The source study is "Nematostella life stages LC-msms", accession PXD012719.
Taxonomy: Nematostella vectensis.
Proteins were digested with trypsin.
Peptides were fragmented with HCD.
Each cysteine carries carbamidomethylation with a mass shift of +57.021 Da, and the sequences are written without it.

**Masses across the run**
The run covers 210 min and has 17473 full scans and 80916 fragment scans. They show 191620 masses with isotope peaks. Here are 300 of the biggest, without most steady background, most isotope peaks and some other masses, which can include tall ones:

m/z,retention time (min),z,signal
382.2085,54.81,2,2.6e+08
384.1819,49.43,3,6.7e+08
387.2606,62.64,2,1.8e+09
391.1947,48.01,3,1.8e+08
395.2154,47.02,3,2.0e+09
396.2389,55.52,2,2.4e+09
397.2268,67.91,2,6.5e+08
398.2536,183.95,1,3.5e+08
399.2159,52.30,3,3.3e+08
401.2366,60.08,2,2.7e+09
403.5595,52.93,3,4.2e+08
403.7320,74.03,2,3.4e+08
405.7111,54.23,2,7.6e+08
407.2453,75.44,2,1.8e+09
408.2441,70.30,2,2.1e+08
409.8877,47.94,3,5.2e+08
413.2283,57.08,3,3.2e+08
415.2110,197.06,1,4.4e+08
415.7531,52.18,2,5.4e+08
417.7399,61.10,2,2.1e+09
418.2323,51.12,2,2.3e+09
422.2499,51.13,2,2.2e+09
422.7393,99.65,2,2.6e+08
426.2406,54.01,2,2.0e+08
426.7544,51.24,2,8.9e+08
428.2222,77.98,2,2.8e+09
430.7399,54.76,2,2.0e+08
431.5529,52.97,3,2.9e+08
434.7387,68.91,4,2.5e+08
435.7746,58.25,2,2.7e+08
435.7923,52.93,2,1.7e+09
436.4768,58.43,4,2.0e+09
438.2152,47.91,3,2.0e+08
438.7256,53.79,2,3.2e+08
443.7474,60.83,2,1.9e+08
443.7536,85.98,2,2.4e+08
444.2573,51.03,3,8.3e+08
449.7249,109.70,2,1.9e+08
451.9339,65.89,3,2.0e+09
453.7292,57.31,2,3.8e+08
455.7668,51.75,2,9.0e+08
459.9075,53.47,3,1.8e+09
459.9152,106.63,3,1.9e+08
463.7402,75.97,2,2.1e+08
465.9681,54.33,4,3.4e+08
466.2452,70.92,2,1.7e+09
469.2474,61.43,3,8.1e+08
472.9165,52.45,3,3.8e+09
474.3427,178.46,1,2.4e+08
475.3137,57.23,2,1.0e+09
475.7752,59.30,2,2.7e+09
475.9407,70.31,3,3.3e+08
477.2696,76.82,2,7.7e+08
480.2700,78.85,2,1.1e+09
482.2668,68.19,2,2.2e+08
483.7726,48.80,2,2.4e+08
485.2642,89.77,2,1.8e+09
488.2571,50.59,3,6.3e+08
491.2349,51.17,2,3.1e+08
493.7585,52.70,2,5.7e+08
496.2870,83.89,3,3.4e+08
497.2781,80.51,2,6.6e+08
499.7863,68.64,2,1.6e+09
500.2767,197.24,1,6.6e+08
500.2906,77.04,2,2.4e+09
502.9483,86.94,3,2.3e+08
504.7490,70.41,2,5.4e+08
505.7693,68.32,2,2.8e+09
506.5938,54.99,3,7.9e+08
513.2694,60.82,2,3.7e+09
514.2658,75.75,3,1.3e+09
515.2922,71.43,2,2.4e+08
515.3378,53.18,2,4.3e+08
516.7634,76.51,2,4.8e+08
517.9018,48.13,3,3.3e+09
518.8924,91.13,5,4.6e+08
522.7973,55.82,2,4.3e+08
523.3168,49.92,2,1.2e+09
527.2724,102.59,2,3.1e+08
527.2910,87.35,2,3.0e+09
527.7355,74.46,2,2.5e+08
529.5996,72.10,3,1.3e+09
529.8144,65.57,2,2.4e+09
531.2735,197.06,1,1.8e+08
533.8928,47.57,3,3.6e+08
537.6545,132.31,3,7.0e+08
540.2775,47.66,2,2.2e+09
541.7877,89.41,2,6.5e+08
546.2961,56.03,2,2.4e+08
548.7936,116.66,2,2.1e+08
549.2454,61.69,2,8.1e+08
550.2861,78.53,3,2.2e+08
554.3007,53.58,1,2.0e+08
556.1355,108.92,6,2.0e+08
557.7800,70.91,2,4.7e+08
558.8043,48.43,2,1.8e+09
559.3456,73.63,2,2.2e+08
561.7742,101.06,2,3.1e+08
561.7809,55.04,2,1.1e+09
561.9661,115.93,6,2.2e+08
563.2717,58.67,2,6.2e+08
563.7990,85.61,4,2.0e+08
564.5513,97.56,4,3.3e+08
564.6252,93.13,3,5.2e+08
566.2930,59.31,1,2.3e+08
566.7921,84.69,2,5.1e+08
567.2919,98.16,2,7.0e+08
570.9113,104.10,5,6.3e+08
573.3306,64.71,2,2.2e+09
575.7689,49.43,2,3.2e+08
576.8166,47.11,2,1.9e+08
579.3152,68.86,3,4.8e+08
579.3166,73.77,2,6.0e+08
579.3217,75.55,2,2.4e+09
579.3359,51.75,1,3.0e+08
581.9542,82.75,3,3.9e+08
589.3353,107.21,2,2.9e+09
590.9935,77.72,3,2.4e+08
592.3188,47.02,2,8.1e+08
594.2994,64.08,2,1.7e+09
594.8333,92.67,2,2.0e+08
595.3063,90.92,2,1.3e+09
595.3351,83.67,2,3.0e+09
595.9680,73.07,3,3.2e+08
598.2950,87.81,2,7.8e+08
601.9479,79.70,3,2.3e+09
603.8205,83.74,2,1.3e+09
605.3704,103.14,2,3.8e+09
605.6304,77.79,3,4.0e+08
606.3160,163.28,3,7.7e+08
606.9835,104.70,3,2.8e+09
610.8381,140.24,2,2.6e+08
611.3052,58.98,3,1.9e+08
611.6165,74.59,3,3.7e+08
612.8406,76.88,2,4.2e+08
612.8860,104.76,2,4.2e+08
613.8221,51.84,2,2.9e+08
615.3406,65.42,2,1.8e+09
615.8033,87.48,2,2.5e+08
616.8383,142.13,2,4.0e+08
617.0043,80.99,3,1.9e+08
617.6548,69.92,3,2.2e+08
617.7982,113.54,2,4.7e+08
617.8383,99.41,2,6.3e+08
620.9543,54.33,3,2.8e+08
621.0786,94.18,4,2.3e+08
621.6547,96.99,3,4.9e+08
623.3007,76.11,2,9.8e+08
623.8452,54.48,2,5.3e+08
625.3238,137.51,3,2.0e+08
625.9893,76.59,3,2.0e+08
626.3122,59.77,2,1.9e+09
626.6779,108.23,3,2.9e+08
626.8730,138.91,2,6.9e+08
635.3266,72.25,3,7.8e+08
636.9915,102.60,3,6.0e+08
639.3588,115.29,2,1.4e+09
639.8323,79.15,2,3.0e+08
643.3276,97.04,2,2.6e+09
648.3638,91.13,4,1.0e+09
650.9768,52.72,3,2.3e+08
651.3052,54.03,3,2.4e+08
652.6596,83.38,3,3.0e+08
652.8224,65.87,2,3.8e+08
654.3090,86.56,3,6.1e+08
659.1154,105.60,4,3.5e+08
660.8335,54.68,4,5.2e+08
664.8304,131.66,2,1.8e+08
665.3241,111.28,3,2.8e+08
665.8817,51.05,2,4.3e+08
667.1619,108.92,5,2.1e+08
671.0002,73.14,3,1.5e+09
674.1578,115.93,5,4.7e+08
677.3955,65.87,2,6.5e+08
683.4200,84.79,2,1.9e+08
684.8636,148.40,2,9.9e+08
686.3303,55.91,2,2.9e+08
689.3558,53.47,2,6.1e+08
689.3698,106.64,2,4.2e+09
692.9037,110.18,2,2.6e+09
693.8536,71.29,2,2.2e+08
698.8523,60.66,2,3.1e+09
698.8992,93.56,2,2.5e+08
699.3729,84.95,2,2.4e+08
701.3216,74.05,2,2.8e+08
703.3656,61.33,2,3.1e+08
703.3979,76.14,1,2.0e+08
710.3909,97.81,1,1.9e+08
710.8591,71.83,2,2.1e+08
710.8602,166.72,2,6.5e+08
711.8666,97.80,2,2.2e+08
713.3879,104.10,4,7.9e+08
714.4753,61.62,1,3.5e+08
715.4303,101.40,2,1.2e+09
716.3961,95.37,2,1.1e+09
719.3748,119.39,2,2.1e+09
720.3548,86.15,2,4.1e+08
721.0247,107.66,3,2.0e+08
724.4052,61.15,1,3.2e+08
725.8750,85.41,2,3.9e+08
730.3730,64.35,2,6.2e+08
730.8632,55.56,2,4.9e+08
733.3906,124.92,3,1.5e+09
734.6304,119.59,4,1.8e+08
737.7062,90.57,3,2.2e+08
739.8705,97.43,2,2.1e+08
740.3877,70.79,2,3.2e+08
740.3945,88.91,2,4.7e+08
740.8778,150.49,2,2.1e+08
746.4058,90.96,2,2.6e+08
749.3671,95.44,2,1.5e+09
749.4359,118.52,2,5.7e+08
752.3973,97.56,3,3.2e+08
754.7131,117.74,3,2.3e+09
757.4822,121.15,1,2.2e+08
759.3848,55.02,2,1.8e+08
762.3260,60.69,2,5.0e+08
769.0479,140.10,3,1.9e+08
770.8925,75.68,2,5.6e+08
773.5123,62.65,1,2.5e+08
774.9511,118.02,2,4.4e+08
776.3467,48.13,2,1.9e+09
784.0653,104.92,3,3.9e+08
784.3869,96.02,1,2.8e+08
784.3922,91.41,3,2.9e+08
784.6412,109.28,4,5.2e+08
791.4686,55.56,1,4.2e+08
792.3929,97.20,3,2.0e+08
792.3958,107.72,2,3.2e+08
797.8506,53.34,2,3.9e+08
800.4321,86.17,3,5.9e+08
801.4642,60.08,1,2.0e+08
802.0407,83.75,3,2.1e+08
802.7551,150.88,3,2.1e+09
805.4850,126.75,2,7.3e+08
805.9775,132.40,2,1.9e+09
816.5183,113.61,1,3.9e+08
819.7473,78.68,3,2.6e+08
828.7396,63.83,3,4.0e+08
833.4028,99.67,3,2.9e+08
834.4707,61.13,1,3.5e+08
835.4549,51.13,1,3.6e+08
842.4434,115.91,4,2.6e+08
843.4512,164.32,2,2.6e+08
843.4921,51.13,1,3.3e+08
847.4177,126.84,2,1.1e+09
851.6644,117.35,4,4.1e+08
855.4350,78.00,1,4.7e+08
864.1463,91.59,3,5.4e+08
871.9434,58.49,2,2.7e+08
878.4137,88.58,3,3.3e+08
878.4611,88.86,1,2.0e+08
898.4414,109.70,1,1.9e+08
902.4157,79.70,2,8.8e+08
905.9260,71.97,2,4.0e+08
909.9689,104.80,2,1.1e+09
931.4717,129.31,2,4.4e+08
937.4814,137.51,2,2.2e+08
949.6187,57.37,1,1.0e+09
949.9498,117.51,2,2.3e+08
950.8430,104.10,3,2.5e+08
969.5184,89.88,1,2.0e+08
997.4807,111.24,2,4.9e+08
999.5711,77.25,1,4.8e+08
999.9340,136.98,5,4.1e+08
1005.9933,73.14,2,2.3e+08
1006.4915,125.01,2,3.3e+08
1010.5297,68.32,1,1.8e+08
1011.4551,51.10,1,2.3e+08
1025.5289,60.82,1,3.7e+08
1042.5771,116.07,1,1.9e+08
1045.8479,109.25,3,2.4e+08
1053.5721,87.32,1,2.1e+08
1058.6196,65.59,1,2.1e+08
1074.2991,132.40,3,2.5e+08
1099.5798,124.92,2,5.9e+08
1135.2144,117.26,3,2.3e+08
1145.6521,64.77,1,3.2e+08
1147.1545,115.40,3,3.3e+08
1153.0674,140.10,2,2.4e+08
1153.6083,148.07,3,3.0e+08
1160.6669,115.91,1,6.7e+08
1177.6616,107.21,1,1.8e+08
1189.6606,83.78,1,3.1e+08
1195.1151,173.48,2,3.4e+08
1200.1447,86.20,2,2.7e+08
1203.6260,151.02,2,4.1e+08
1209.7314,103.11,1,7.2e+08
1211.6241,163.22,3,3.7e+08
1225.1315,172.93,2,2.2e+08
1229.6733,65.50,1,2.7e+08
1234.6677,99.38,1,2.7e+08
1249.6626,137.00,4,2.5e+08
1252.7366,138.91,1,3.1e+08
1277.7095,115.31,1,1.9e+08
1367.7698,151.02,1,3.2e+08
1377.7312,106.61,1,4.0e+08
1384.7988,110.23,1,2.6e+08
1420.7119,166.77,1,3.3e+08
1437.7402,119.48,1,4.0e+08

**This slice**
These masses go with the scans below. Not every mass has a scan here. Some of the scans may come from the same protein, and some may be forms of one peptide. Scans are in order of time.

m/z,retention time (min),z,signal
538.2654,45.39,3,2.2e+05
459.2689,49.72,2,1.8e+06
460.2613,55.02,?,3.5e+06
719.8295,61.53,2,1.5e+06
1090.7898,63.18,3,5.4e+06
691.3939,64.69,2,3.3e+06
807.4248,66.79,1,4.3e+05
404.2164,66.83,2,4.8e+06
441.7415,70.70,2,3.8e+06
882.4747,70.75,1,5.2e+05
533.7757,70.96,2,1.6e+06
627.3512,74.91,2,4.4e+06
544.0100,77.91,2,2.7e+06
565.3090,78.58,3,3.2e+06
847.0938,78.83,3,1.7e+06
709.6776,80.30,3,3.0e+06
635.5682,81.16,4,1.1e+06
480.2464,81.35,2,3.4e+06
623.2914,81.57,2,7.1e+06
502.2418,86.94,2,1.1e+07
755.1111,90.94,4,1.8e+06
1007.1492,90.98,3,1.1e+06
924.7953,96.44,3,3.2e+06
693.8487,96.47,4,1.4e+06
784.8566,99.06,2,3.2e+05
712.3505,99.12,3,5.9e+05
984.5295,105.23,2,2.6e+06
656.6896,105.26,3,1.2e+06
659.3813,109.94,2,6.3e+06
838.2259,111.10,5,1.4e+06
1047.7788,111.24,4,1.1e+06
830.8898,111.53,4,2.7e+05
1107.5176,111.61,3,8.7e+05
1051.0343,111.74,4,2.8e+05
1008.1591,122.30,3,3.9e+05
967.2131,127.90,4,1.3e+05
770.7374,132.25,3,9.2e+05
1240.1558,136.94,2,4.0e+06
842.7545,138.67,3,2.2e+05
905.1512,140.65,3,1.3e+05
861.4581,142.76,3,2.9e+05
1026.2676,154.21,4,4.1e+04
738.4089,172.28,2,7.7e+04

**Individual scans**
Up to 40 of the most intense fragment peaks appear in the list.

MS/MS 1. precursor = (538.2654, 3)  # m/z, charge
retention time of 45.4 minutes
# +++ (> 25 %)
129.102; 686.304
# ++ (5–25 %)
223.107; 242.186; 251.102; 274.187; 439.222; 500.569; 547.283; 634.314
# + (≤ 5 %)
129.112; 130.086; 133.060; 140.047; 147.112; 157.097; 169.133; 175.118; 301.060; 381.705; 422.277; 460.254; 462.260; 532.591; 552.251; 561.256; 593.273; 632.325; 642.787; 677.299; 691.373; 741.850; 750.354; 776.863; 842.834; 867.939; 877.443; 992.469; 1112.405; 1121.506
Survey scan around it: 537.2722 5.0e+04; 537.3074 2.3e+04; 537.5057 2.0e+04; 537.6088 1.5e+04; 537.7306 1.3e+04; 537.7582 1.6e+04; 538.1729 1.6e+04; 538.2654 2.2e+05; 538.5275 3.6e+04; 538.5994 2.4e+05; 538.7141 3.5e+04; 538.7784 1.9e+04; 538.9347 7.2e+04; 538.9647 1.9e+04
Peak identities: y1 (175.118), y2 (274.187), y4 (460.254), y5 (547.283), y6 (634.314), y7++ (381.705), y8 (877.443), y8++ (439.222), y9 (992.469), y10 (1121.506), y10++ (561.256), y11++ (642.787), y12++ (686.304), y13++ (750.354), y13+++ (500.569), b2 (242.186), y10-H2O++ (552.251), y12-H2O++ (677.299), precursor-NH3+++ (532.591), internal SY-CO (223.107), internal SY (251.102), R immonium (129.112)
Likeliest peptide: LKSYEDDKSSGEVR [0.99]

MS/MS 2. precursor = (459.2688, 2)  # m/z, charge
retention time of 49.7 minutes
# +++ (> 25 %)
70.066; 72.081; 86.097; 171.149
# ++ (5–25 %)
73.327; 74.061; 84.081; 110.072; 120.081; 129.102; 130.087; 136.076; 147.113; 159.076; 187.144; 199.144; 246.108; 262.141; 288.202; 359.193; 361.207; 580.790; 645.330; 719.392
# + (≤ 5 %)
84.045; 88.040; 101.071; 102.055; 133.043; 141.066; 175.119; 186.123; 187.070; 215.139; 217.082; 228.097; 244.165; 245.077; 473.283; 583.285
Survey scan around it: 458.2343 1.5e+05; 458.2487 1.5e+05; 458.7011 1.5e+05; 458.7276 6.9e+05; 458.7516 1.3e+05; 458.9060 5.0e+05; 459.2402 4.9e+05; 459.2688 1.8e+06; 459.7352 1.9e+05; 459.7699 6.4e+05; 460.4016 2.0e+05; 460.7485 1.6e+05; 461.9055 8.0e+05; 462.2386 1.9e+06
Peak identities: y1 (147.113), y2 (262.141), y3 (361.207), y7 (719.392), b2 (199.144), y1-H2O (129.102), y1-NH3 (130.087), a2 (171.149), internal SA-H2O (141.066), internal SA (159.076), internal SSA-H2O (228.097), internal SSA (246.108), internal SSAI (359.193), V immonium (72.081), K-NH3 immonium (84.081), L/I immonium (86.097), D immonium (88.040)
Likeliest peptide: VVSSAIVDK [0.98]

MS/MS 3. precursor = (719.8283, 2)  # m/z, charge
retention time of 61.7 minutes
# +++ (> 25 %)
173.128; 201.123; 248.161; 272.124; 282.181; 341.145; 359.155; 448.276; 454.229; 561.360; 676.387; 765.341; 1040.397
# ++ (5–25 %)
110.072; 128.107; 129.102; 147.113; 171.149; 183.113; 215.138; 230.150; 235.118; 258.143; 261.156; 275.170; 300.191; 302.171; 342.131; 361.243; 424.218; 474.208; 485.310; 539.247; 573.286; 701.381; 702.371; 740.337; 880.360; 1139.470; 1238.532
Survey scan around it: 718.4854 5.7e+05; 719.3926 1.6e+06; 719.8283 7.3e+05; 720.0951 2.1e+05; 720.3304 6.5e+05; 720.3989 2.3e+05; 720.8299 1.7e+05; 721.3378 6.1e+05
Peak identities: y1 (147.113), y2 (261.156), y3 (424.218), y4 (539.247), y6 (765.341), y7 (880.360), y8 (1040.397), y9 (1139.470), y10 (1238.532), b2 (201.123), b3 (300.191), y1-H2O (129.102), b2-H2O (183.113), b3-H2O (282.181), a2 (173.128), internal DPE (342.131)
Likeliest peptide: VTVVCDPEDYNK [0.99]

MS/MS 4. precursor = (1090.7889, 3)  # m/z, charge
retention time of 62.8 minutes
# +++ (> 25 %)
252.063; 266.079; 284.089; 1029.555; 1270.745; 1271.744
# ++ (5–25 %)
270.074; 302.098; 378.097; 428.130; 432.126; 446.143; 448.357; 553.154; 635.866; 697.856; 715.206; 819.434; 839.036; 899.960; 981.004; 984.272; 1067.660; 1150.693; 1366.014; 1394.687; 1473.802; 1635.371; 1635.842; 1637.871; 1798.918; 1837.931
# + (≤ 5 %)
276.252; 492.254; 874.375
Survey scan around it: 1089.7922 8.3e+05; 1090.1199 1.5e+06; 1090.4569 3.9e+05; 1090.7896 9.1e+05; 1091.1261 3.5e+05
Peak identities: no assignments
Likeliest peptide: unidentified

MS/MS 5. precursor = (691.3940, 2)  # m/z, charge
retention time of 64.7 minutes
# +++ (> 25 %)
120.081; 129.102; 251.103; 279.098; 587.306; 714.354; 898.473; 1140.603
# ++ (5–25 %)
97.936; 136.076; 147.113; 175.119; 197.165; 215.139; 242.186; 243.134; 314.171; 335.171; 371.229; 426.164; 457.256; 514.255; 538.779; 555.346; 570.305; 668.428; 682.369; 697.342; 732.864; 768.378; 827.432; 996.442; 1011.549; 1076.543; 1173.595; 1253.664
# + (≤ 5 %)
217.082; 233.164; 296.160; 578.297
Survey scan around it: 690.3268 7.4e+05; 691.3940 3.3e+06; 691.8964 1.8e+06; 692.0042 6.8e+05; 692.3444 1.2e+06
Peak identities: y1 (175.119), y6 (714.354), y7 (827.432), y8 (898.473), y9 (1011.549), y10 (1140.603), y11 (1253.664), b2 (242.186), b3 (371.229), b5 (555.346), b6 (668.428), internal EIA-H2O (296.160), internal EIA (314.171)
Likeliest peptide: KIEIALPNEQAR [0.99]

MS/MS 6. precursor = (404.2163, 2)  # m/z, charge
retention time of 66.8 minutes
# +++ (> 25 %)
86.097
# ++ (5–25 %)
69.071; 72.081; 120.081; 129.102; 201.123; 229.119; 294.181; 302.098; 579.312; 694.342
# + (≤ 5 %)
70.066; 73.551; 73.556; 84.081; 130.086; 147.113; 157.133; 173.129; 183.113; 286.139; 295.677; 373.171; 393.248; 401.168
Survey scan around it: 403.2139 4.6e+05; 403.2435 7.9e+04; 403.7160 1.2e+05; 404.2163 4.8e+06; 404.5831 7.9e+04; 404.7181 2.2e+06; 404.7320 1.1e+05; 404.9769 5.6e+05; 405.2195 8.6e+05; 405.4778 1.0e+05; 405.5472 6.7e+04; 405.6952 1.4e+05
Peak identities: y1 (147.113), y2 (294.181), y3 (393.248), y5 (579.312), y6 (694.342), b2 (229.119), y1-H2O (129.102), y1-NH3 (130.086), a2 (201.123), internal ADV (286.139), internal DAD (302.098), internal DADV (401.168), V immonium (72.081), K-NH3 immonium (84.081), L/I immonium (86.097), F immonium (120.081)
Likeliest peptide: IDADVFK [0.98]

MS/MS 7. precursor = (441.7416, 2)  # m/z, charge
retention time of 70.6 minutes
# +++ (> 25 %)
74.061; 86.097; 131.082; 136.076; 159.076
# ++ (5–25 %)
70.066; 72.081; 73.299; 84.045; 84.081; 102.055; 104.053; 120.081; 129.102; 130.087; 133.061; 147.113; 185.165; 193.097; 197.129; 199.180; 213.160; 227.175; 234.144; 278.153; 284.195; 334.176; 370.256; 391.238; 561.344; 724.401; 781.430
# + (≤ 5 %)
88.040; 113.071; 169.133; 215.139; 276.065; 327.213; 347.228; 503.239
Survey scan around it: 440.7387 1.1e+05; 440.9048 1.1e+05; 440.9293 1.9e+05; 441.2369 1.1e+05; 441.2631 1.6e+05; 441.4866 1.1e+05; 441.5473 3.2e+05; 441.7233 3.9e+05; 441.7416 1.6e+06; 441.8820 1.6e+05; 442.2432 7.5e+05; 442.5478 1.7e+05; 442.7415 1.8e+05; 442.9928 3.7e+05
Peak identities: y1 (147.113), y2 (278.153), y3 (391.238), y5 (561.344), y6 (724.401), y7 (781.430), b2 (159.076), y1-H2O (129.102), y1-NH3 (130.087), a1 (74.061), a2 (131.082), internal LL-CO (199.180), internal LL (227.175), internal GLL (284.195), internal YGL (334.176), K-NH3 immonium (84.081), L/I immonium (86.097), M immonium (104.053), Y immonium (136.076)
Likeliest peptide: TGYGLLMK [0.99]

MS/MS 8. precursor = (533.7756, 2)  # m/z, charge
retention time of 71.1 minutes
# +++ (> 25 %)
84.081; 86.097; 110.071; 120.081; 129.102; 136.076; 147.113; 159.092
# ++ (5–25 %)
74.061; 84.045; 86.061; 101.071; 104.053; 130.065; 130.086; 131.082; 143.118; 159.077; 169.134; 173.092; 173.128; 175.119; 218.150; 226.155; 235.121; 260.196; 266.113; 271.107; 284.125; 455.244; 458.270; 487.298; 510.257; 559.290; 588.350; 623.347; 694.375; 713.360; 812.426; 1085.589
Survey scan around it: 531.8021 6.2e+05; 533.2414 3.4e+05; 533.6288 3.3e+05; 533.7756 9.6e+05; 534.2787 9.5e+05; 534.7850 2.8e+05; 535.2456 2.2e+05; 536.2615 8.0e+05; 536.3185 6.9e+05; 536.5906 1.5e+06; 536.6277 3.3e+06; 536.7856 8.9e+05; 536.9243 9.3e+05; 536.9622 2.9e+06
Peak identities: y1 (147.113), y2 (218.150), y4 (510.257), y5 (623.347), y6 (694.375), y1-H2O (129.102), y1-NH3 (130.086), b3-H2O (284.125), a1 (86.061), T immonium (74.061), E-H2O immonium (84.045), K-NH3 immonium (84.081), L/I immonium (86.097), Y immonium (136.076)
Likeliest peptide: [+42.0106]-ATSAAIYEAK [0.99]

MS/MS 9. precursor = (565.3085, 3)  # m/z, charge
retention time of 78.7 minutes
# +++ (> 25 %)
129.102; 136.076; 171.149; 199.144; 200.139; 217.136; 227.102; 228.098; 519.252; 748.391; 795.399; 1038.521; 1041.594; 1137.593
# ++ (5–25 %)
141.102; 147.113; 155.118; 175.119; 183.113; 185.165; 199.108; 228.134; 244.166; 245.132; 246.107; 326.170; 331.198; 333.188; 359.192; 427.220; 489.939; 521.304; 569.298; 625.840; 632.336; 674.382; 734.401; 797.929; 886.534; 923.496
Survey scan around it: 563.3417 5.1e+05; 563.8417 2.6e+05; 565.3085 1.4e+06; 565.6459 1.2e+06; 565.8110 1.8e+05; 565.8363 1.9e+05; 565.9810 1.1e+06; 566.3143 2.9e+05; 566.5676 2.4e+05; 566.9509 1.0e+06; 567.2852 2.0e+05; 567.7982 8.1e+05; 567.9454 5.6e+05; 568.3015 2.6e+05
Compared with scan 2, the neutral mass is about 776.38 Da heavier. The peaks in common include scan 2's b2. Shifted by that mass: that scan's y1 to 923.496 (y8 here), y2 to 1038.521 (y9 here), y3 to 1137.593 (y10 here).
Peak identities: y1 (175.119), y3 (333.188), y5 (519.252), y6 (632.336), y7 (795.399), y8 (923.496), y9 (1038.521), y10 (1137.593), y10++ (569.298), y11++ (625.840), y14++ (748.391), y15++ (797.929), b2 (199.144), a2 (171.149), internal SSA-H2O (228.098), internal SSA (246.107), internal SSAI (359.192), Y immonium (136.076)
Likeliest peptide: VVSSAIVDKYIGESAR [0.99]

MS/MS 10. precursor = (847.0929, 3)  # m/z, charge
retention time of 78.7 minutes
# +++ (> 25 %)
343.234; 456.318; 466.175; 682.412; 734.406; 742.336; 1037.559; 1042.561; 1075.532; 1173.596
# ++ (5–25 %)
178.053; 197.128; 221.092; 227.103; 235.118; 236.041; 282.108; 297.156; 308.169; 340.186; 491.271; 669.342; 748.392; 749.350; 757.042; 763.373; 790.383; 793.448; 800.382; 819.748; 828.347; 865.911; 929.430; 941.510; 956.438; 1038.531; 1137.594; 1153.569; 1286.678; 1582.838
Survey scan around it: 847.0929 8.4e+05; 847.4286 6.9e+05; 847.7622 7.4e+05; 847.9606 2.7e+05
Peak identities: y3 (343.234), y4 (456.318), y6 (682.412), y18++ (1037.559), b2 (221.092), b4 (466.175), b7 (828.347), b8 (956.438), b16++ (929.430), y7-H2O (793.448), b14-H2O++ (790.383), internal PV (197.128), internal EP (227.103), internal PH (235.118), internal PAQ (297.156), internal PEL (340.186), internal PHQK (491.271)
Likeliest peptide: YGMNPHQKPAQLMTMEPELPVK [0.90]

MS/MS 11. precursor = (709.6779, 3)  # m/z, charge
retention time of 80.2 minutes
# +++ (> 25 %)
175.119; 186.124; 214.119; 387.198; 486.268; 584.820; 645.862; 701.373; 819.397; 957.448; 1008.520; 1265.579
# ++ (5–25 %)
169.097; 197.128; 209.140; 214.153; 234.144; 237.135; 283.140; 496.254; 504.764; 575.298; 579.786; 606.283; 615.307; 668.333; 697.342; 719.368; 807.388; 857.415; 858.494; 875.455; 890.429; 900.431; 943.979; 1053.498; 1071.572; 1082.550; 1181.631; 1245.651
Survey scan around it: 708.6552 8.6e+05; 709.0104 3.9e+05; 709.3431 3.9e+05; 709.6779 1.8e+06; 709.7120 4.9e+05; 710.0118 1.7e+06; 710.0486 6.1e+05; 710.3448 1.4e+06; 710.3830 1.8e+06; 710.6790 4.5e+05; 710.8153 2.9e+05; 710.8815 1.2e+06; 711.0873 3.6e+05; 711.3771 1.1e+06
Peak identities: y1 (175.119), y3 (387.198), y4 (486.268), y5 (615.307), y7 (819.397), y8 (890.429), y9 (1053.498), y11 (1265.579), y12++ (697.342), y14++ (807.388), y16++ (900.431), y17++ (957.448), b2 (214.119), b5-H2O (496.254), a2 (186.124), internal VP (197.128)
Likeliest peptide: NVNSVGYKPDYAGFEVPDR [0.99]

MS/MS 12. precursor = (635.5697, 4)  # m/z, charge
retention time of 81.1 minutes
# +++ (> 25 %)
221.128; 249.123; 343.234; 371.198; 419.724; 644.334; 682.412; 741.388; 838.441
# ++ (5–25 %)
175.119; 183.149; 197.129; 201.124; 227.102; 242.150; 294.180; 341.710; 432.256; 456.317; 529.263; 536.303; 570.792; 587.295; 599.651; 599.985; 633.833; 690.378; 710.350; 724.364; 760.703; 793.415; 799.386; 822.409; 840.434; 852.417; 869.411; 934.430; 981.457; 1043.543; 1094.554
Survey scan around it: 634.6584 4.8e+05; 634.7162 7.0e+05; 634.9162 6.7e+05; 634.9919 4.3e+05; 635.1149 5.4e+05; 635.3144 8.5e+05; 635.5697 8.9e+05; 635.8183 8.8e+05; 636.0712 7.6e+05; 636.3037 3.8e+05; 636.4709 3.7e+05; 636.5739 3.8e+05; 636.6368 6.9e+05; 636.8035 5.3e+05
Same neutral mass as scan 10, at another charge, but 2 min later. Recurring here: that scan's y3, y4 and y6.
Peak identities: y3 (343.234), y4 (456.317), y6 (682.412), y6++ (341.710), y9 (1043.543), y11++ (644.334), y19++ (1094.554), b14++ (799.386)
Likeliest peptide: YGMNPHQKPAQLMTMEPELPVK [0.90]

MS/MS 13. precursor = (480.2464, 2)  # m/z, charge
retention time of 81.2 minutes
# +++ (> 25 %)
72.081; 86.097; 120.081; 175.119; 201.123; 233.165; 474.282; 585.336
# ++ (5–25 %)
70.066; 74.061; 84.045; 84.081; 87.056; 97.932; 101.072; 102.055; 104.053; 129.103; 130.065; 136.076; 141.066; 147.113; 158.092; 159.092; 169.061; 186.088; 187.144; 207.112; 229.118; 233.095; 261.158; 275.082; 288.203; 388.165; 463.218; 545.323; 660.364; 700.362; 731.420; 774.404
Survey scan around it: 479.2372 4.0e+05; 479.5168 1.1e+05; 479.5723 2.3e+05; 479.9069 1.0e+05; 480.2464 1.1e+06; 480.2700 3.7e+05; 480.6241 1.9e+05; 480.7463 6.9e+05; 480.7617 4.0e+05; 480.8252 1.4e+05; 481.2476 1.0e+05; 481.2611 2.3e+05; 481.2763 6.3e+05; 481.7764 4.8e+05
Peak identities: y1 (175.119), y2 (288.203), y3 (474.282), y4 (660.364), y5 (774.404), b2 (186.088), b2-NH3 (169.061), a2 (158.092), L/I immonium (86.097), N immonium (87.056), W immonium (159.092)
Likeliest peptide: ANNWWLR [0.99]

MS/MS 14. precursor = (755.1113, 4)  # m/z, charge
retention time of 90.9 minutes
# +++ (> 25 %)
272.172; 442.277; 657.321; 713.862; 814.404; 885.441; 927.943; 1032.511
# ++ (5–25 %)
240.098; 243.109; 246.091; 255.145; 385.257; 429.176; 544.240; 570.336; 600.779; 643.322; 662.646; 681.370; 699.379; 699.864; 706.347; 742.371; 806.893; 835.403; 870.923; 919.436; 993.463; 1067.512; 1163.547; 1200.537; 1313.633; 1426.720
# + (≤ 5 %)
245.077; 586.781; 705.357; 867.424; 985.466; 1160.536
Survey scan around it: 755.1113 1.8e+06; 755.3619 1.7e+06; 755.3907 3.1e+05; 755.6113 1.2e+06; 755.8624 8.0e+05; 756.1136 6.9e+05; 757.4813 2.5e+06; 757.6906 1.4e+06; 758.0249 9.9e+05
Peak identities: y2 (272.172), y3 (385.257), y4 (442.277), y5 (570.336), y6 (699.379), y7 (814.404), y8 (885.441), y9 (1032.511), y10 (1163.547), b9++ (544.240), b10++ (600.779), b11 (1313.633), b11++ (657.321), b12 (1426.720), b12++ (713.862), b13++ (742.371), b14++ (806.893), b15++ (835.403), b16++ (870.923), b17++ (927.943), b18++ (993.463), b18+++ (662.646), y2-NH3 (255.145), y6-H2O (681.370), y8-H2O (867.424), b17-NH3++ (919.436), internal GAN (243.109), internal DE (245.077), internal NM (246.091)
Likeliest peptide: KVMTESNHCLLIGEGANMFADEQGIPR [0.99]

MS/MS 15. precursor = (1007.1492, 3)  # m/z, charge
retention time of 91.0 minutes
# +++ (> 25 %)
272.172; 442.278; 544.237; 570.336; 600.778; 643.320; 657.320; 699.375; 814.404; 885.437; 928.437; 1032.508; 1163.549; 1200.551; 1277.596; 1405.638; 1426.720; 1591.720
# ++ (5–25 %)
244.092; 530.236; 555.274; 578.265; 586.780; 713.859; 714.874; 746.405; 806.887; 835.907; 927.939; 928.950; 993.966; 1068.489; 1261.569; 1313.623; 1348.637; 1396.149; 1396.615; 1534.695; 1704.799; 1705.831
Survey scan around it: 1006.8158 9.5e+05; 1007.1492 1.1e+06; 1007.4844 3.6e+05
Peak identities: y2 (272.172), y4 (442.278), y5 (570.336), y6 (699.375), y7 (814.404), y8 (885.437), y9 (1032.508), y10 (1163.549), y11 (1277.596), y12 (1348.637), y13 (1405.638), y14 (1534.695), y15 (1591.720), y16 (1704.799), b9++ (544.237), b10 (1200.551), b10++ (600.778), b11 (1313.623), b11++ (657.320), b12 (1426.720), b12++ (713.859), b14++ (806.887), b17++ (927.939), internal GEG (244.092), b17++ isotope (928.437)
Likeliest peptide: KVMTESNHCLLIGEGANMFADEQGIPR as its M+2 isotope [0.99]

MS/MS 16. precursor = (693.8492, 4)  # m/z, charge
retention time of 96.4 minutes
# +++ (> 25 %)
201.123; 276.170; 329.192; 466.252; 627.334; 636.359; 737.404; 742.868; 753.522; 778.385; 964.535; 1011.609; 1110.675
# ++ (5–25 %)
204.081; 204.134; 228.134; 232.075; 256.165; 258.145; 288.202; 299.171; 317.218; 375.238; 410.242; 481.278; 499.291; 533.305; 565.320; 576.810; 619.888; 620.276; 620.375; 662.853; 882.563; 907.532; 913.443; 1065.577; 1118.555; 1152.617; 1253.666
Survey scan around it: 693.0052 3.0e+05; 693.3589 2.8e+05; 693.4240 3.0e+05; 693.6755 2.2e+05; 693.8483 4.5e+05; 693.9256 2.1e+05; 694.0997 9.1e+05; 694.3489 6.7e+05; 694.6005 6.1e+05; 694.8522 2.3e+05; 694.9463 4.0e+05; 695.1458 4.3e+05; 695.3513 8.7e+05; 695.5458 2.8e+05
Peak identities: y3 (329.192), y4 (466.252), y5 (565.320), y6 (636.359), y7 (737.404), y10 (964.535), y11 (1065.577), y12 (1152.617), y12++ (576.810), y13 (1253.666), y13++ (627.334), y14++ (662.853), y15++ (742.868), y16++ (778.385), y19++ (913.443), b2 (201.123), b3 (258.145), b6 (499.291), b12 (1118.555), b5-H2O (410.242), b6-H2O (481.278), internal AC-CO (204.081), internal VGA (228.134), internal AC (232.075), internal GAVA (299.171)
Likeliest peptide: TVGAVAVDSFGNVACATSTGGLTAVHPGR [0.99]

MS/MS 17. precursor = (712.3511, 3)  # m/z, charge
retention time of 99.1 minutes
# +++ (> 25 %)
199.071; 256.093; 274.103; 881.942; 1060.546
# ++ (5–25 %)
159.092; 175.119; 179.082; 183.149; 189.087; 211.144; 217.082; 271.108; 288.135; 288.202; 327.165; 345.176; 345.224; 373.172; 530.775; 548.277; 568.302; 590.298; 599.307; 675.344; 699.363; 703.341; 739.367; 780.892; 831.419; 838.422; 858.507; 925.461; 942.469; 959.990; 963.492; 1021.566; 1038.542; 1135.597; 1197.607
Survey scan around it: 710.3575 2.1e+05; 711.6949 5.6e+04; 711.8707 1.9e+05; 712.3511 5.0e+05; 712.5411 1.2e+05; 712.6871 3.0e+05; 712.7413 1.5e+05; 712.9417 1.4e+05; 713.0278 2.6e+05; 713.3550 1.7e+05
Peak identities: y1 (175.119), y3 (345.224), y9 (963.492), y10 (1060.546), y10++ (530.775), y11 (1197.607), y11++ (599.307), y13++ (699.363), y14++ (780.892), y15++ (831.419), y16++ (881.942), y18++ (959.990), b2 (217.082), b3 (274.103), b4 (373.172), y11-H2O++ (590.298), b2-H2O (199.071), b3-H2O (256.093), a2 (189.087), a4 (345.176)
Likeliest peptide: DTGVTTYSLHPGTIMTDLGR [0.99]

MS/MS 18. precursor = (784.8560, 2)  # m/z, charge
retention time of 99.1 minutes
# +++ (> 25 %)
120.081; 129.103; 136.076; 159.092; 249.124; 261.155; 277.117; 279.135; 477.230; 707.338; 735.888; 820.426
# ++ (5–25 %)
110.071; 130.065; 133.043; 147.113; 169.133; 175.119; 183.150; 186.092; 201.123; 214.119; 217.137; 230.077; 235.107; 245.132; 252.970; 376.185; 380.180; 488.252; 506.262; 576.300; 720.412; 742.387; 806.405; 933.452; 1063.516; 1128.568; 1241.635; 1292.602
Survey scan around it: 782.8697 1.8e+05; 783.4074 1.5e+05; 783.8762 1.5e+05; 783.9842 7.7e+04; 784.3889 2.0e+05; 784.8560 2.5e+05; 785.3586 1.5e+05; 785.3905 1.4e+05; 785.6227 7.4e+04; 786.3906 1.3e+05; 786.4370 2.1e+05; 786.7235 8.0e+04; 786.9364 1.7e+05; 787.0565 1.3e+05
Peak identities: y1 (147.113), y2 (261.155), y3 (376.185), y4 (477.230), y5 (576.300), y6 (707.338), y7 (820.426), y9 (1063.516), y11 (1292.602), b2 (277.117), y1-H2O (129.103), a2 (249.124), internal VT (201.123), internal LM-CO (217.137), internal ND (230.077), internal LM (245.132), F immonium (120.081), W immonium (159.092)
Likeliest peptide: FENDGWLMVTDNK [0.75]; alternatively something else [0.25]

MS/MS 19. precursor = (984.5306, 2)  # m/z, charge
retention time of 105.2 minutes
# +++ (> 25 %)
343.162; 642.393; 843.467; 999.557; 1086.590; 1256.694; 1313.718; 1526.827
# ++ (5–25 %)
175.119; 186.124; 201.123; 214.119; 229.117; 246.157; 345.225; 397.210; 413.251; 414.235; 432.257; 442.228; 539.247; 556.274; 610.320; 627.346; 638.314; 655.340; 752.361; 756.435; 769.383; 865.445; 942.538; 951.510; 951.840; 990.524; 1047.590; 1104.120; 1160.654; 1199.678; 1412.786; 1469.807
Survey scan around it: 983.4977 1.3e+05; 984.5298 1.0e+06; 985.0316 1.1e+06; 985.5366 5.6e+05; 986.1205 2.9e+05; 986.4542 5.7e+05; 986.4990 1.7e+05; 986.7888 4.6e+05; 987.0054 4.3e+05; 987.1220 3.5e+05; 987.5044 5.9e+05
Peak identities: y1 (175.119), y2 (246.157), y3 (345.225), y4 (432.257), y6 (642.393), y7 (756.435), y8 (843.467), y9 (942.538), y10 (999.557), y11 (1086.590), y12 (1199.678), y13 (1256.694), y14 (1313.718), y15 (1412.786), y16 (1469.807), y17 (1526.827), b2 (229.117), b3 (343.162), b4 (442.228), b6 (556.274), b7 (655.340), b9 (769.383), b6-NH3 (539.247), b7-NH3 (638.314), b9-NH3 (752.361), b10-NH3 (865.445), a2 (201.123), a4 (414.235), a7 (627.346), internal NV-CO (186.124), internal NV (214.119)
Likeliest peptide: DLNVGGVGGISGVSNPISVAR [0.99]

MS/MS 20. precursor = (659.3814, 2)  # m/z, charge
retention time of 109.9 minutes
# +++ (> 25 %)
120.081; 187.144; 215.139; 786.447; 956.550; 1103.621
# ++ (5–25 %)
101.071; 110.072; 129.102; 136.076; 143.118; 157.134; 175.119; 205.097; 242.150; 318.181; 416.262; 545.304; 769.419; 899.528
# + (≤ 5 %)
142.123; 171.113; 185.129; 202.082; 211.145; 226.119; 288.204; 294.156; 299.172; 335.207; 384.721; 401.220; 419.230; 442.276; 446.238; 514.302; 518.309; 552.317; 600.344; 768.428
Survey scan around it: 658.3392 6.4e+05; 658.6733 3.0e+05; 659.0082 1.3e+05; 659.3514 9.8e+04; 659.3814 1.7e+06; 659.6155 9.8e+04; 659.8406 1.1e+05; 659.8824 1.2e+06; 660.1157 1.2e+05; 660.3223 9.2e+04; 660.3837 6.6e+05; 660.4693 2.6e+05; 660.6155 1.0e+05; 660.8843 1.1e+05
Peak identities: y1 (175.119), y2 (288.204), y3 (416.262), y4 (545.304), y6 (786.447), y7 (899.528), y8 (956.550), y9 (1103.621), y9++ (552.317), b2 (215.139), b4 (419.230), y6-NH3 (769.419), y6-H2O++ (384.721), y10-NH3++ (600.344), b4-H2O (401.220), b5-H2O (514.302), a2 (187.144), internal GL-CO (143.118), internal GL (171.113), internal FG (205.097), internal LQ (242.150), internal GLQ (299.172), internal IFG (318.181), internal FGLQ (446.238), Q immonium (101.071), F immonium (120.081)
Likeliest peptide: TIFGLQLEQLR [0.99]

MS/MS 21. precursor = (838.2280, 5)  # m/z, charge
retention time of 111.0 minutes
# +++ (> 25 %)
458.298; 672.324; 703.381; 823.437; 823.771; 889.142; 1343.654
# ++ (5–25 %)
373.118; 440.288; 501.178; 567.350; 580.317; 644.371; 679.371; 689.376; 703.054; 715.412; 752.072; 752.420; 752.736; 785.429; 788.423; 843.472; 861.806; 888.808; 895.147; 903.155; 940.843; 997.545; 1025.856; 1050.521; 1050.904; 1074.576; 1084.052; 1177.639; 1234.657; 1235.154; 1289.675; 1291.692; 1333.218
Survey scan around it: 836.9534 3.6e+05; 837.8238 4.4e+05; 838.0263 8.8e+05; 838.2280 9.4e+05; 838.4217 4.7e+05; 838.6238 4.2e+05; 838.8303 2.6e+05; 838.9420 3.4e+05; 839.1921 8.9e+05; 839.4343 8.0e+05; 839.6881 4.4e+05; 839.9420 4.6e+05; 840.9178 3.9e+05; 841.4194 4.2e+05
Peak identities: y4 (458.298), y5 (644.371), y6 (715.412), y7 (843.472), y11 (1343.654), y11++ (672.324), b11 (1177.639), b19+++ (679.371), b20+++ (703.054), b21+++ (752.072), b23++ (1234.657), b23+++ (823.437), y4-H2O (440.288), b11-H2O++ (580.317), b25-NH3++ (1333.218), internal CPD (373.118), internal PDCQ (501.178), b23+++ isotope (823.771), b23++ isotope (1235.154)
Likeliest peptide: KPLGYVYGNGKPTAPIHLEAFVDLTCPDCQQAWPTIK as its M+2 isotope [0.80]; alternatively KPLGYVYGN[+0.9840]GKPTAPIHLEAFVDLTCPDCQQAWPTIK as its M+1 isotope [0.10]

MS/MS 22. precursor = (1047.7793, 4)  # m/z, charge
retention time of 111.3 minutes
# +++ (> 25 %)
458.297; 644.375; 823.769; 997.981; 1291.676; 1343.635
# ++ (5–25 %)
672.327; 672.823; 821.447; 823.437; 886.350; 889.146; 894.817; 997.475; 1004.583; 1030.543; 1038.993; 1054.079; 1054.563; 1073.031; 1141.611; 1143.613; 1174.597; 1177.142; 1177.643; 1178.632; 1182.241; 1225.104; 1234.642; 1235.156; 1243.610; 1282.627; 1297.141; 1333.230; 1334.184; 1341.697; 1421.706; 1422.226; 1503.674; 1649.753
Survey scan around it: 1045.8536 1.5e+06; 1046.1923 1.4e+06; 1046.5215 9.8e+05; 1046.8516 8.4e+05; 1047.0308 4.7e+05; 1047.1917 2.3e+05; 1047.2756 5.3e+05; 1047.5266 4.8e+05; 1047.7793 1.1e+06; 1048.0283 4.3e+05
Peak identities: y4 (458.297), y5 (644.375), y11 (1343.635), y11++ (672.327), y12 (1503.674), b7 (821.447), b11 (1178.632), b20++ (1054.563), b22++ (1177.643), b23++ (1235.156), b23+++ (823.769), b24++ (1291.676), b26++ (1422.226), b33+++ (1243.610), b25-H2O++ (1333.230), y11++ isotope (672.823)
Likeliest peptide: KPLGYVYGN[+0.9840]GKPTAPIHLEAFVDLTCPDCQQAWPTIK as its M+2 isotope [0.85]; alternatively KPLGYVYGNGKPTAPIHLEAFVDLTCPDCQQAWPTIK as its M+3 isotope [0.05]

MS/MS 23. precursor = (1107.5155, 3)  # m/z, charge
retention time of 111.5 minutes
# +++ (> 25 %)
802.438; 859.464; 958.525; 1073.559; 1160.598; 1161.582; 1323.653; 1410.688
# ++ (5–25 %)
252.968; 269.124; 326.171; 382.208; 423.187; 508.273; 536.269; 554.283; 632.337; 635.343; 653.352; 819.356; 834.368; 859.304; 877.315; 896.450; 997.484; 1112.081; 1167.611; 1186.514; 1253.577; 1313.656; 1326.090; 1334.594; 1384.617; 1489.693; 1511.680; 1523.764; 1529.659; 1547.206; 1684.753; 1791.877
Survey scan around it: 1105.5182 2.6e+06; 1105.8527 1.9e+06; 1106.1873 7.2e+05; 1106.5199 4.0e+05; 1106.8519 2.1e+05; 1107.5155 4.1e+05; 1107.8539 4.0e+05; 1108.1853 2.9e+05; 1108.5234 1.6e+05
Peak identities: y5 (632.337), y7 (802.438), y8 (859.464), y9 (958.525), y10 (1073.559), y11 (1160.598), y12 (1323.653), y13 (1410.688), y14 (1523.764), y17 (1791.877), y17++ (896.450), y24++ (1334.594), b5 (554.283), b6 (653.352), b13 (1529.659), y24-NH3++ (1326.090), b4-H2O (423.187), b5-H2O (536.269), b6-H2O (635.343), internal PGN (269.124), internal DPL (326.171), internal PGNI (382.208)
Likeliest peptide: EVDPLVYNMSHEDPGNISYSDVGGLSEQIR [0.90]

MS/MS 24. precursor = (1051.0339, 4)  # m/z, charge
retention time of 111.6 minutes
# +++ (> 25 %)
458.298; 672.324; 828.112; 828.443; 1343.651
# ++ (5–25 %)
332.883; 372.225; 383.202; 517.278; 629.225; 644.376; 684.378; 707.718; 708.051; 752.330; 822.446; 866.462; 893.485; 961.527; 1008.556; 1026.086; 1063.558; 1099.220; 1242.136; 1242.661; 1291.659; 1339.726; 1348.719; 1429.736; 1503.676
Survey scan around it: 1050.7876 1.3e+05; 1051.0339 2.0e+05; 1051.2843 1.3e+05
Peak identities: y4 (458.298), y5 (644.376), y11 (1343.651), y11++ (672.324), y12 (1503.676), y12++ (752.330), b23++ (1242.661), b24+++ (866.462), b26++ (1429.736), b16-NH3++ (828.443)
Likeliest peptide: KP[+15.9949]LGYVYGNGKPTAPIHLEAFVDLTCPDCQQAWPTIK [0.10]; alternatively KPLGYVYGNGKP[+15.9949]TAPIHLEAFVDLTCPDCQQAWPTIK [0.10]; alternatively KPLGYVYGNGKPTAP[+15.9949]IHLEAFVDLTCPDCQQAWPTIK [0.10]; alternatively KPLGYVYGNGKPTAPIH[+15.9949]LEAFVDLTCPDCQQAWPTIK [0.10]; alternatively something else [0.60]

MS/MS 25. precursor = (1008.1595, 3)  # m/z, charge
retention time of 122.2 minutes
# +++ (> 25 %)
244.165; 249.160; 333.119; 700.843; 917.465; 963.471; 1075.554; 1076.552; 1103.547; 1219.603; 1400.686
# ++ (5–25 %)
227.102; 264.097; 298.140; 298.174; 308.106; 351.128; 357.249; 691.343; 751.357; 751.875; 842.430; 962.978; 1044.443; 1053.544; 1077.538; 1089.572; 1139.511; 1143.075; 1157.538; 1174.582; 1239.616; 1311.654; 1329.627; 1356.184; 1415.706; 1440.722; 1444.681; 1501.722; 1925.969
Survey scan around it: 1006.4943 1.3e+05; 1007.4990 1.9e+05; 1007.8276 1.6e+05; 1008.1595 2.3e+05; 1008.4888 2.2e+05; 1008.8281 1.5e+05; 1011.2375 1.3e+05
Peak identities: no assignments
Likeliest peptide: no reliable match

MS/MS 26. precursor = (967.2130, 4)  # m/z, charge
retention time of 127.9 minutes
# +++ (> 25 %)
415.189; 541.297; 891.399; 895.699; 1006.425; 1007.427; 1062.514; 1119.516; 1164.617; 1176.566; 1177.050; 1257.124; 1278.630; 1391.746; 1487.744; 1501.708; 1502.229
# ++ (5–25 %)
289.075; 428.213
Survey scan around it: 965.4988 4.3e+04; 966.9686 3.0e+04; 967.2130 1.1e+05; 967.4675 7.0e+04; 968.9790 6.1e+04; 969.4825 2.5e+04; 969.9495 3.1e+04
Peak identities: y6 (891.399), y7 (1006.425), y8 (1119.516), y17++ (1062.514), y19++ (1176.566), y21++ (1278.630), y25++ (1501.708), b4 (415.189), y7 isotope (1007.427)
Likeliest peptide: NVNSVGYKPDYAGFEVPDRFVVGYALDYNEYFR as its M+2 isotope [0.80]; alternatively N[+0.9840]VNSVGYKPDYAGFEVPDRFVVGYALDYNEYFR as its M+1 isotope [0.05]; alternatively something else [0.15]

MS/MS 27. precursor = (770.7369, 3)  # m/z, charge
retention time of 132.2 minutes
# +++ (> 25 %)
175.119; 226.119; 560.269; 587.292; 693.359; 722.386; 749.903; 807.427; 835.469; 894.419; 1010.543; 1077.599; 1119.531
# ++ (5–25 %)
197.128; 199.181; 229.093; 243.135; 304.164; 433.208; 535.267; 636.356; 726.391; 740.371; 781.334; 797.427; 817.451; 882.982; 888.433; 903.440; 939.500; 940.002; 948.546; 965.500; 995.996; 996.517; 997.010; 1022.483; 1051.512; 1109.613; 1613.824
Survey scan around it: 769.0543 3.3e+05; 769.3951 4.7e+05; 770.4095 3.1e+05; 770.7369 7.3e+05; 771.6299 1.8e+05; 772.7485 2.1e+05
Peak identities: y1 (175.119), y4 (535.267), y6 (781.334), y7 (894.419), y8 (1022.483), y9 (1119.531), y9++ (560.269), b6 (722.386), b7 (835.469), b8 (948.546), b9 (1077.599), b7-H2O (817.451), internal PQ (226.119), internal LE (243.135)
Likeliest peptide: HTQLLEILEIPQLMDTCVR as its M+1 isotope [0.99]

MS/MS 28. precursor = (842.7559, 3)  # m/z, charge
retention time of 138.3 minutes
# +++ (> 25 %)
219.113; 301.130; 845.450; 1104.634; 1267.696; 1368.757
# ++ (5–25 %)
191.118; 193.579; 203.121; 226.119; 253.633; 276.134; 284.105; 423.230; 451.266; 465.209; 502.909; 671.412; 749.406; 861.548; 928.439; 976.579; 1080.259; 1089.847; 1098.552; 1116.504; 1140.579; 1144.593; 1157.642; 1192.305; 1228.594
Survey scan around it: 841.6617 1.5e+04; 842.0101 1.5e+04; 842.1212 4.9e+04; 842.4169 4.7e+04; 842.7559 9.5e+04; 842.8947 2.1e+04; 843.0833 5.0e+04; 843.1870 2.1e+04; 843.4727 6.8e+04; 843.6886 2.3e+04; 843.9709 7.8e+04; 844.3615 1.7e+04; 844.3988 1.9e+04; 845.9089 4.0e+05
Peak identities: no assignments
Likeliest peptide: not identified

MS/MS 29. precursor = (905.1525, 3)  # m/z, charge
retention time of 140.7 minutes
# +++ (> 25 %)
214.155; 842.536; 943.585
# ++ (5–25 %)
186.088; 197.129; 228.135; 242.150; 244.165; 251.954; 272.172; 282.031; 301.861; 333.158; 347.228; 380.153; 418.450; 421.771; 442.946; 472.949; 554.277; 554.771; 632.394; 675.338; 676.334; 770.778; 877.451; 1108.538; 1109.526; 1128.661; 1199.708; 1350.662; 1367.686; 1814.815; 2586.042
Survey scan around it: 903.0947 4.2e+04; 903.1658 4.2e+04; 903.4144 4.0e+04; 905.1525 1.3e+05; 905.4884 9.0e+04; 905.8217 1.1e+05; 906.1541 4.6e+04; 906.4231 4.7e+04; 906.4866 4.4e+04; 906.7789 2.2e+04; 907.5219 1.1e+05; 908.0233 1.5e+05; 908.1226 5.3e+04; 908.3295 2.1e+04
Peak identities: no assignments
Likeliest peptide: not identified

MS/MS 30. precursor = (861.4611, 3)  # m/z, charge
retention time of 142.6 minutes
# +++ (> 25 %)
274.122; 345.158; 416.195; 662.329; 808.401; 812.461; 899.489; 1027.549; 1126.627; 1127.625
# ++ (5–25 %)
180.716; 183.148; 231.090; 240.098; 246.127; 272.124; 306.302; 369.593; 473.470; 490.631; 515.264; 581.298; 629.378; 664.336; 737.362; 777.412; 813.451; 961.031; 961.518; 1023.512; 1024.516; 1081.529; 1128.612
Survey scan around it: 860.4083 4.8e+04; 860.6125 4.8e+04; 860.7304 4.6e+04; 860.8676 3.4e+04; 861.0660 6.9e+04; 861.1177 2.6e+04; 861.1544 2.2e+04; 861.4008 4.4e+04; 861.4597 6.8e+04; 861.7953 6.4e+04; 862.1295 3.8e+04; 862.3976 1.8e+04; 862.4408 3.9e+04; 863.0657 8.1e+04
Peak identities: y7 (812.461), y8 (899.489), y10 (1027.549), y11 (1126.627), y19++ (961.031), b2 (274.122), b3 (345.158), b4 (416.195), b5 (515.264), b6 (662.329), a2 (246.127), y11 isotope (1127.625)
Likeliest peptide: CLAAVFPPSAIDTIVGASPLELNAR [0.90]

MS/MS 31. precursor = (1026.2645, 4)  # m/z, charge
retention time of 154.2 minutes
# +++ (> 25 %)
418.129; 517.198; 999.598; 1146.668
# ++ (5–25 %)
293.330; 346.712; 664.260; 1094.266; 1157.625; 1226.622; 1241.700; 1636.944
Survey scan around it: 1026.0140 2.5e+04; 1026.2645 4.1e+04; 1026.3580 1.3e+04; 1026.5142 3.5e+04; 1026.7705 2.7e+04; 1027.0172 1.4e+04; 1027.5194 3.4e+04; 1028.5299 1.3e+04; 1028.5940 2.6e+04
Peak identities: y9 (999.598), y10 (1146.668), b3 (418.129), b4 (517.198), b5 (664.260)
Likeliest peptide: [+42.0106]-MDEVFCAGPISPCIVVHGGASSLSESIIFPMLINGVKK [0.60]; alternatively something else [0.40]

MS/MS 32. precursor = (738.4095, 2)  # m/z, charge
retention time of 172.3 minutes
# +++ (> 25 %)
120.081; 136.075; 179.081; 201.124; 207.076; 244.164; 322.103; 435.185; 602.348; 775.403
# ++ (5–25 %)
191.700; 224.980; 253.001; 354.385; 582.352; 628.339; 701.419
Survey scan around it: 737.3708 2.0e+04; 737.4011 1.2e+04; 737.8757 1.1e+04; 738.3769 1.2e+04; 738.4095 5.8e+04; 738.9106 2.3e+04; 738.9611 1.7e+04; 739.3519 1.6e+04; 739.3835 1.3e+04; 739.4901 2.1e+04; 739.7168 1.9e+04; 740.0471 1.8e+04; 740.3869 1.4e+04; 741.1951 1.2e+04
Peak identities: y2 (244.164), y6 (602.348), y7 (701.419), b1 (207.076), b2 (322.103), b3 (435.185), b6 (775.403), a1 (179.081), internal SL (201.124), Y immonium (136.075)
Likeliest peptide: [+43.0058]-YDILNIVSSLAPK [0.90]

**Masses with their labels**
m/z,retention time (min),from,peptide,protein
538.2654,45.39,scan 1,LKSYEDDKSSGEVR,Hypoxanthine phosphoribosyltransferase (A7STM7)
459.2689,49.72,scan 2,VVSSAIVDK,AAA+ ATPase domain-containing protein (A7SQ60)
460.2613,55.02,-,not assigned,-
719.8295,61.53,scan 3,VTVVCDPEDYNK,Bifunctional purine biosynthesis protein ATIC (A7SFU6)
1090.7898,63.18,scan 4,not assigned,-
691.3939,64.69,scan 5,KIEIALPNEQAR,AAA+ ATPase domain-containing protein (A7SQ60)
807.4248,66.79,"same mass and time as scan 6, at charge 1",IDADVFK,Bifunctional purine biosynthesis protein ATIC (A7SFU6)
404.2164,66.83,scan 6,IDADVFK,Bifunctional purine biosynthesis protein ATIC (A7SFU6)
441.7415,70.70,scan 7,TGYGLLMK,Uncharacterized protein (A7RM62)
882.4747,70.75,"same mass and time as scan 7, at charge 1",TGYGLLMK,Uncharacterized protein (A7RM62)
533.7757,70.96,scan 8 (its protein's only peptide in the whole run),[+42.0106]-ATSAAIYEAK,5-formyltetrahydrofolate cyclo-ligase (A7SFC3) (rests on one peptide)
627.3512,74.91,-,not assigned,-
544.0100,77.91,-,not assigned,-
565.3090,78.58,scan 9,VVSSAIVDKYIGESAR,AAA+ ATPase domain-containing protein (A7SQ60)
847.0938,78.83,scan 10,YGMNPHQKPAQLMTMEPELPVK,Bifunctional purine biosynthesis protein ATIC (A7SFU6)
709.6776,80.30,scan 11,NVNSVGYKPDYAGFEVPDR,Hypoxanthine phosphoribosyltransferase (A7STM7)
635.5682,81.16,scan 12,YGMNPHQKPAQLMTMEPELPVK,Bifunctional purine biosynthesis protein ATIC (A7SFU6)
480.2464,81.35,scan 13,ANNWWLR,Bifunctional purine biosynthesis protein ATIC (A7SFU6)
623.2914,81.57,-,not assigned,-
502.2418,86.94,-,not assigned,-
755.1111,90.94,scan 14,KVMTESNHCLLIGEGANMFADEQGIPR,Uncharacterized protein (A7RM62)
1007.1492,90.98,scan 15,KVMTESNHCLLIGEGANMFADEQGIPR as its M+2 isotope,Uncharacterized protein (A7RM62)
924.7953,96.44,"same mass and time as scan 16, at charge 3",TVGAVAVDSFGNVACATSTGGLTAVHPGR,Uncharacterized protein (A7RM62)
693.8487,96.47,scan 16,TVGAVAVDSFGNVACATSTGGLTAVHPGR,Uncharacterized protein (A7RM62)
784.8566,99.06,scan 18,FENDGWLMVTDNK (uncertain),-
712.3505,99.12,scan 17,DTGVTTYSLHPGTIMTDLGR,Uncharacterized protein (A7SJM9)
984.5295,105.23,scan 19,DLNVGGVGGISGVSNPISVAR,Uncharacterized protein (A7RM62)
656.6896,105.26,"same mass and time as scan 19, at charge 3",DLNVGGVGGISGVSNPISVAR,Uncharacterized protein (A7RM62)
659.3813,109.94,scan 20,TIFGLQLEQLR,Bifunctional purine biosynthesis protein ATIC (A7SFU6)
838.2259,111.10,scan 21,KPLGYVYGNGKPTAPIHLEAFVDLTCPDCQQAWPTIK as its M+2 isotope (uncertain),Thioredoxin-like fold domain-containing protein (A7SA71)
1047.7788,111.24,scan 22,KPLGYVYGN[+0.9840]GKPTAPIHLEAFVDLTCPDCQQAWPTIK as its M+2 isotope,Thioredoxin-like fold domain-containing protein (A7SA71)
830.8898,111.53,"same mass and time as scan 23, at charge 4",EVDPLVYNMSHEDPGNISYSDVGGLSEQIR,AAA+ ATPase domain-containing protein (A7SQ60)
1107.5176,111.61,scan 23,EVDPLVYNMSHEDPGNISYSDVGGLSEQIR,AAA+ ATPase domain-containing protein (A7SQ60)
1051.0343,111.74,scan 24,KP[+15.9949]LGYVYGNGKPTAPIHLEAFVDLTCPDCQQAWPTIK (only a guess),"Thioredoxin-like fold domain-containing protein (A7SA71), if the peptide is right"
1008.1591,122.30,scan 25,not assigned,-
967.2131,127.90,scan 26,NVNSVGYKPDYAGFEVPDRFVVGYALDYNEYFR as its M+2 isotope (uncertain),Hypoxanthine phosphoribosyltransferase (A7STM7)
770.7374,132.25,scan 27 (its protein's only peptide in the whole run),HTQLLEILEIPQLMDTCVR as its M+1 isotope,Conserved oligomeric Golgi complex subunit 8 (A7SWX3) (rests on one peptide)
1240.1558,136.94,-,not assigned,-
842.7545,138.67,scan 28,not assigned,-
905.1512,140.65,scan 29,not assigned,-
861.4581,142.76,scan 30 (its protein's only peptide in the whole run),CLAAVFPPSAIDTIVGASPLELNAR,Conserved oligomeric Golgi complex subunit 8 (A7SWX3) (rests on one peptide)
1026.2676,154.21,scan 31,[+42.0106]-MDEVFCAGPISPCIVVHGGASSLSESIIFPMLINGVKK (uncertain),"Uncharacterized protein (A7RM62), if the peptide is right"
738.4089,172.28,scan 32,[+43.0058]-YDILNIVSSLAPK,Thioredoxin-like fold domain-containing protein (A7SA71)

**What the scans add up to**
- Scans 1, 11 and 26: 3 peptides of Hypoxanthine phosphoribosyltransferase (NEMVEDRAFT_v1g131270, A7STM7). These scans cover residues 92-105 and 158-190 of its 210 residues.
- Scans 2, 5, 9 and 23: 4 peptides of AAA+ ATPase domain-containing protein (NEMVEDRAFT_v1g215693, A7SQ60). These scans cover residues 116-145, 200-215 and 300-311 of its 391 residues.
- Scans 3, 6, 10, 12, 13 and 20: 5 peptides of Bifunctional purine biosynthesis protein ATIC (NEMVEDRAFT_v1g170139, A7SFU6). These scans cover residues 145-156, 211-232, 383-393, 398-404 and 465-471 of its 595 residues.
- Scans 7, 14, 15, 16 and 19: 4 peptides of Uncharacterized protein (NEMVEDRAFT_v1g160405, A7RM62). These scans cover residues 42-49, 97-144 and 183-211 of its 380 residues. Scan 31 may belong here too.
- Scans 21, 22 and 32: 2 peptides of Thioredoxin-like fold domain-containing protein (NEMVEDRAFT_v1g237062, A7SA71). These scans cover residues 31-67 and 136-148 of its 214 residues. Scan 24 may belong here too.
- Scans 27 and 30: 2 peptides of Conserved oligomeric Golgi complex subunit 8 (NEMVEDRAFT_v1g175156, A7SWX3). These scans cover residues 136-154 and 499-523 of its 610 residues.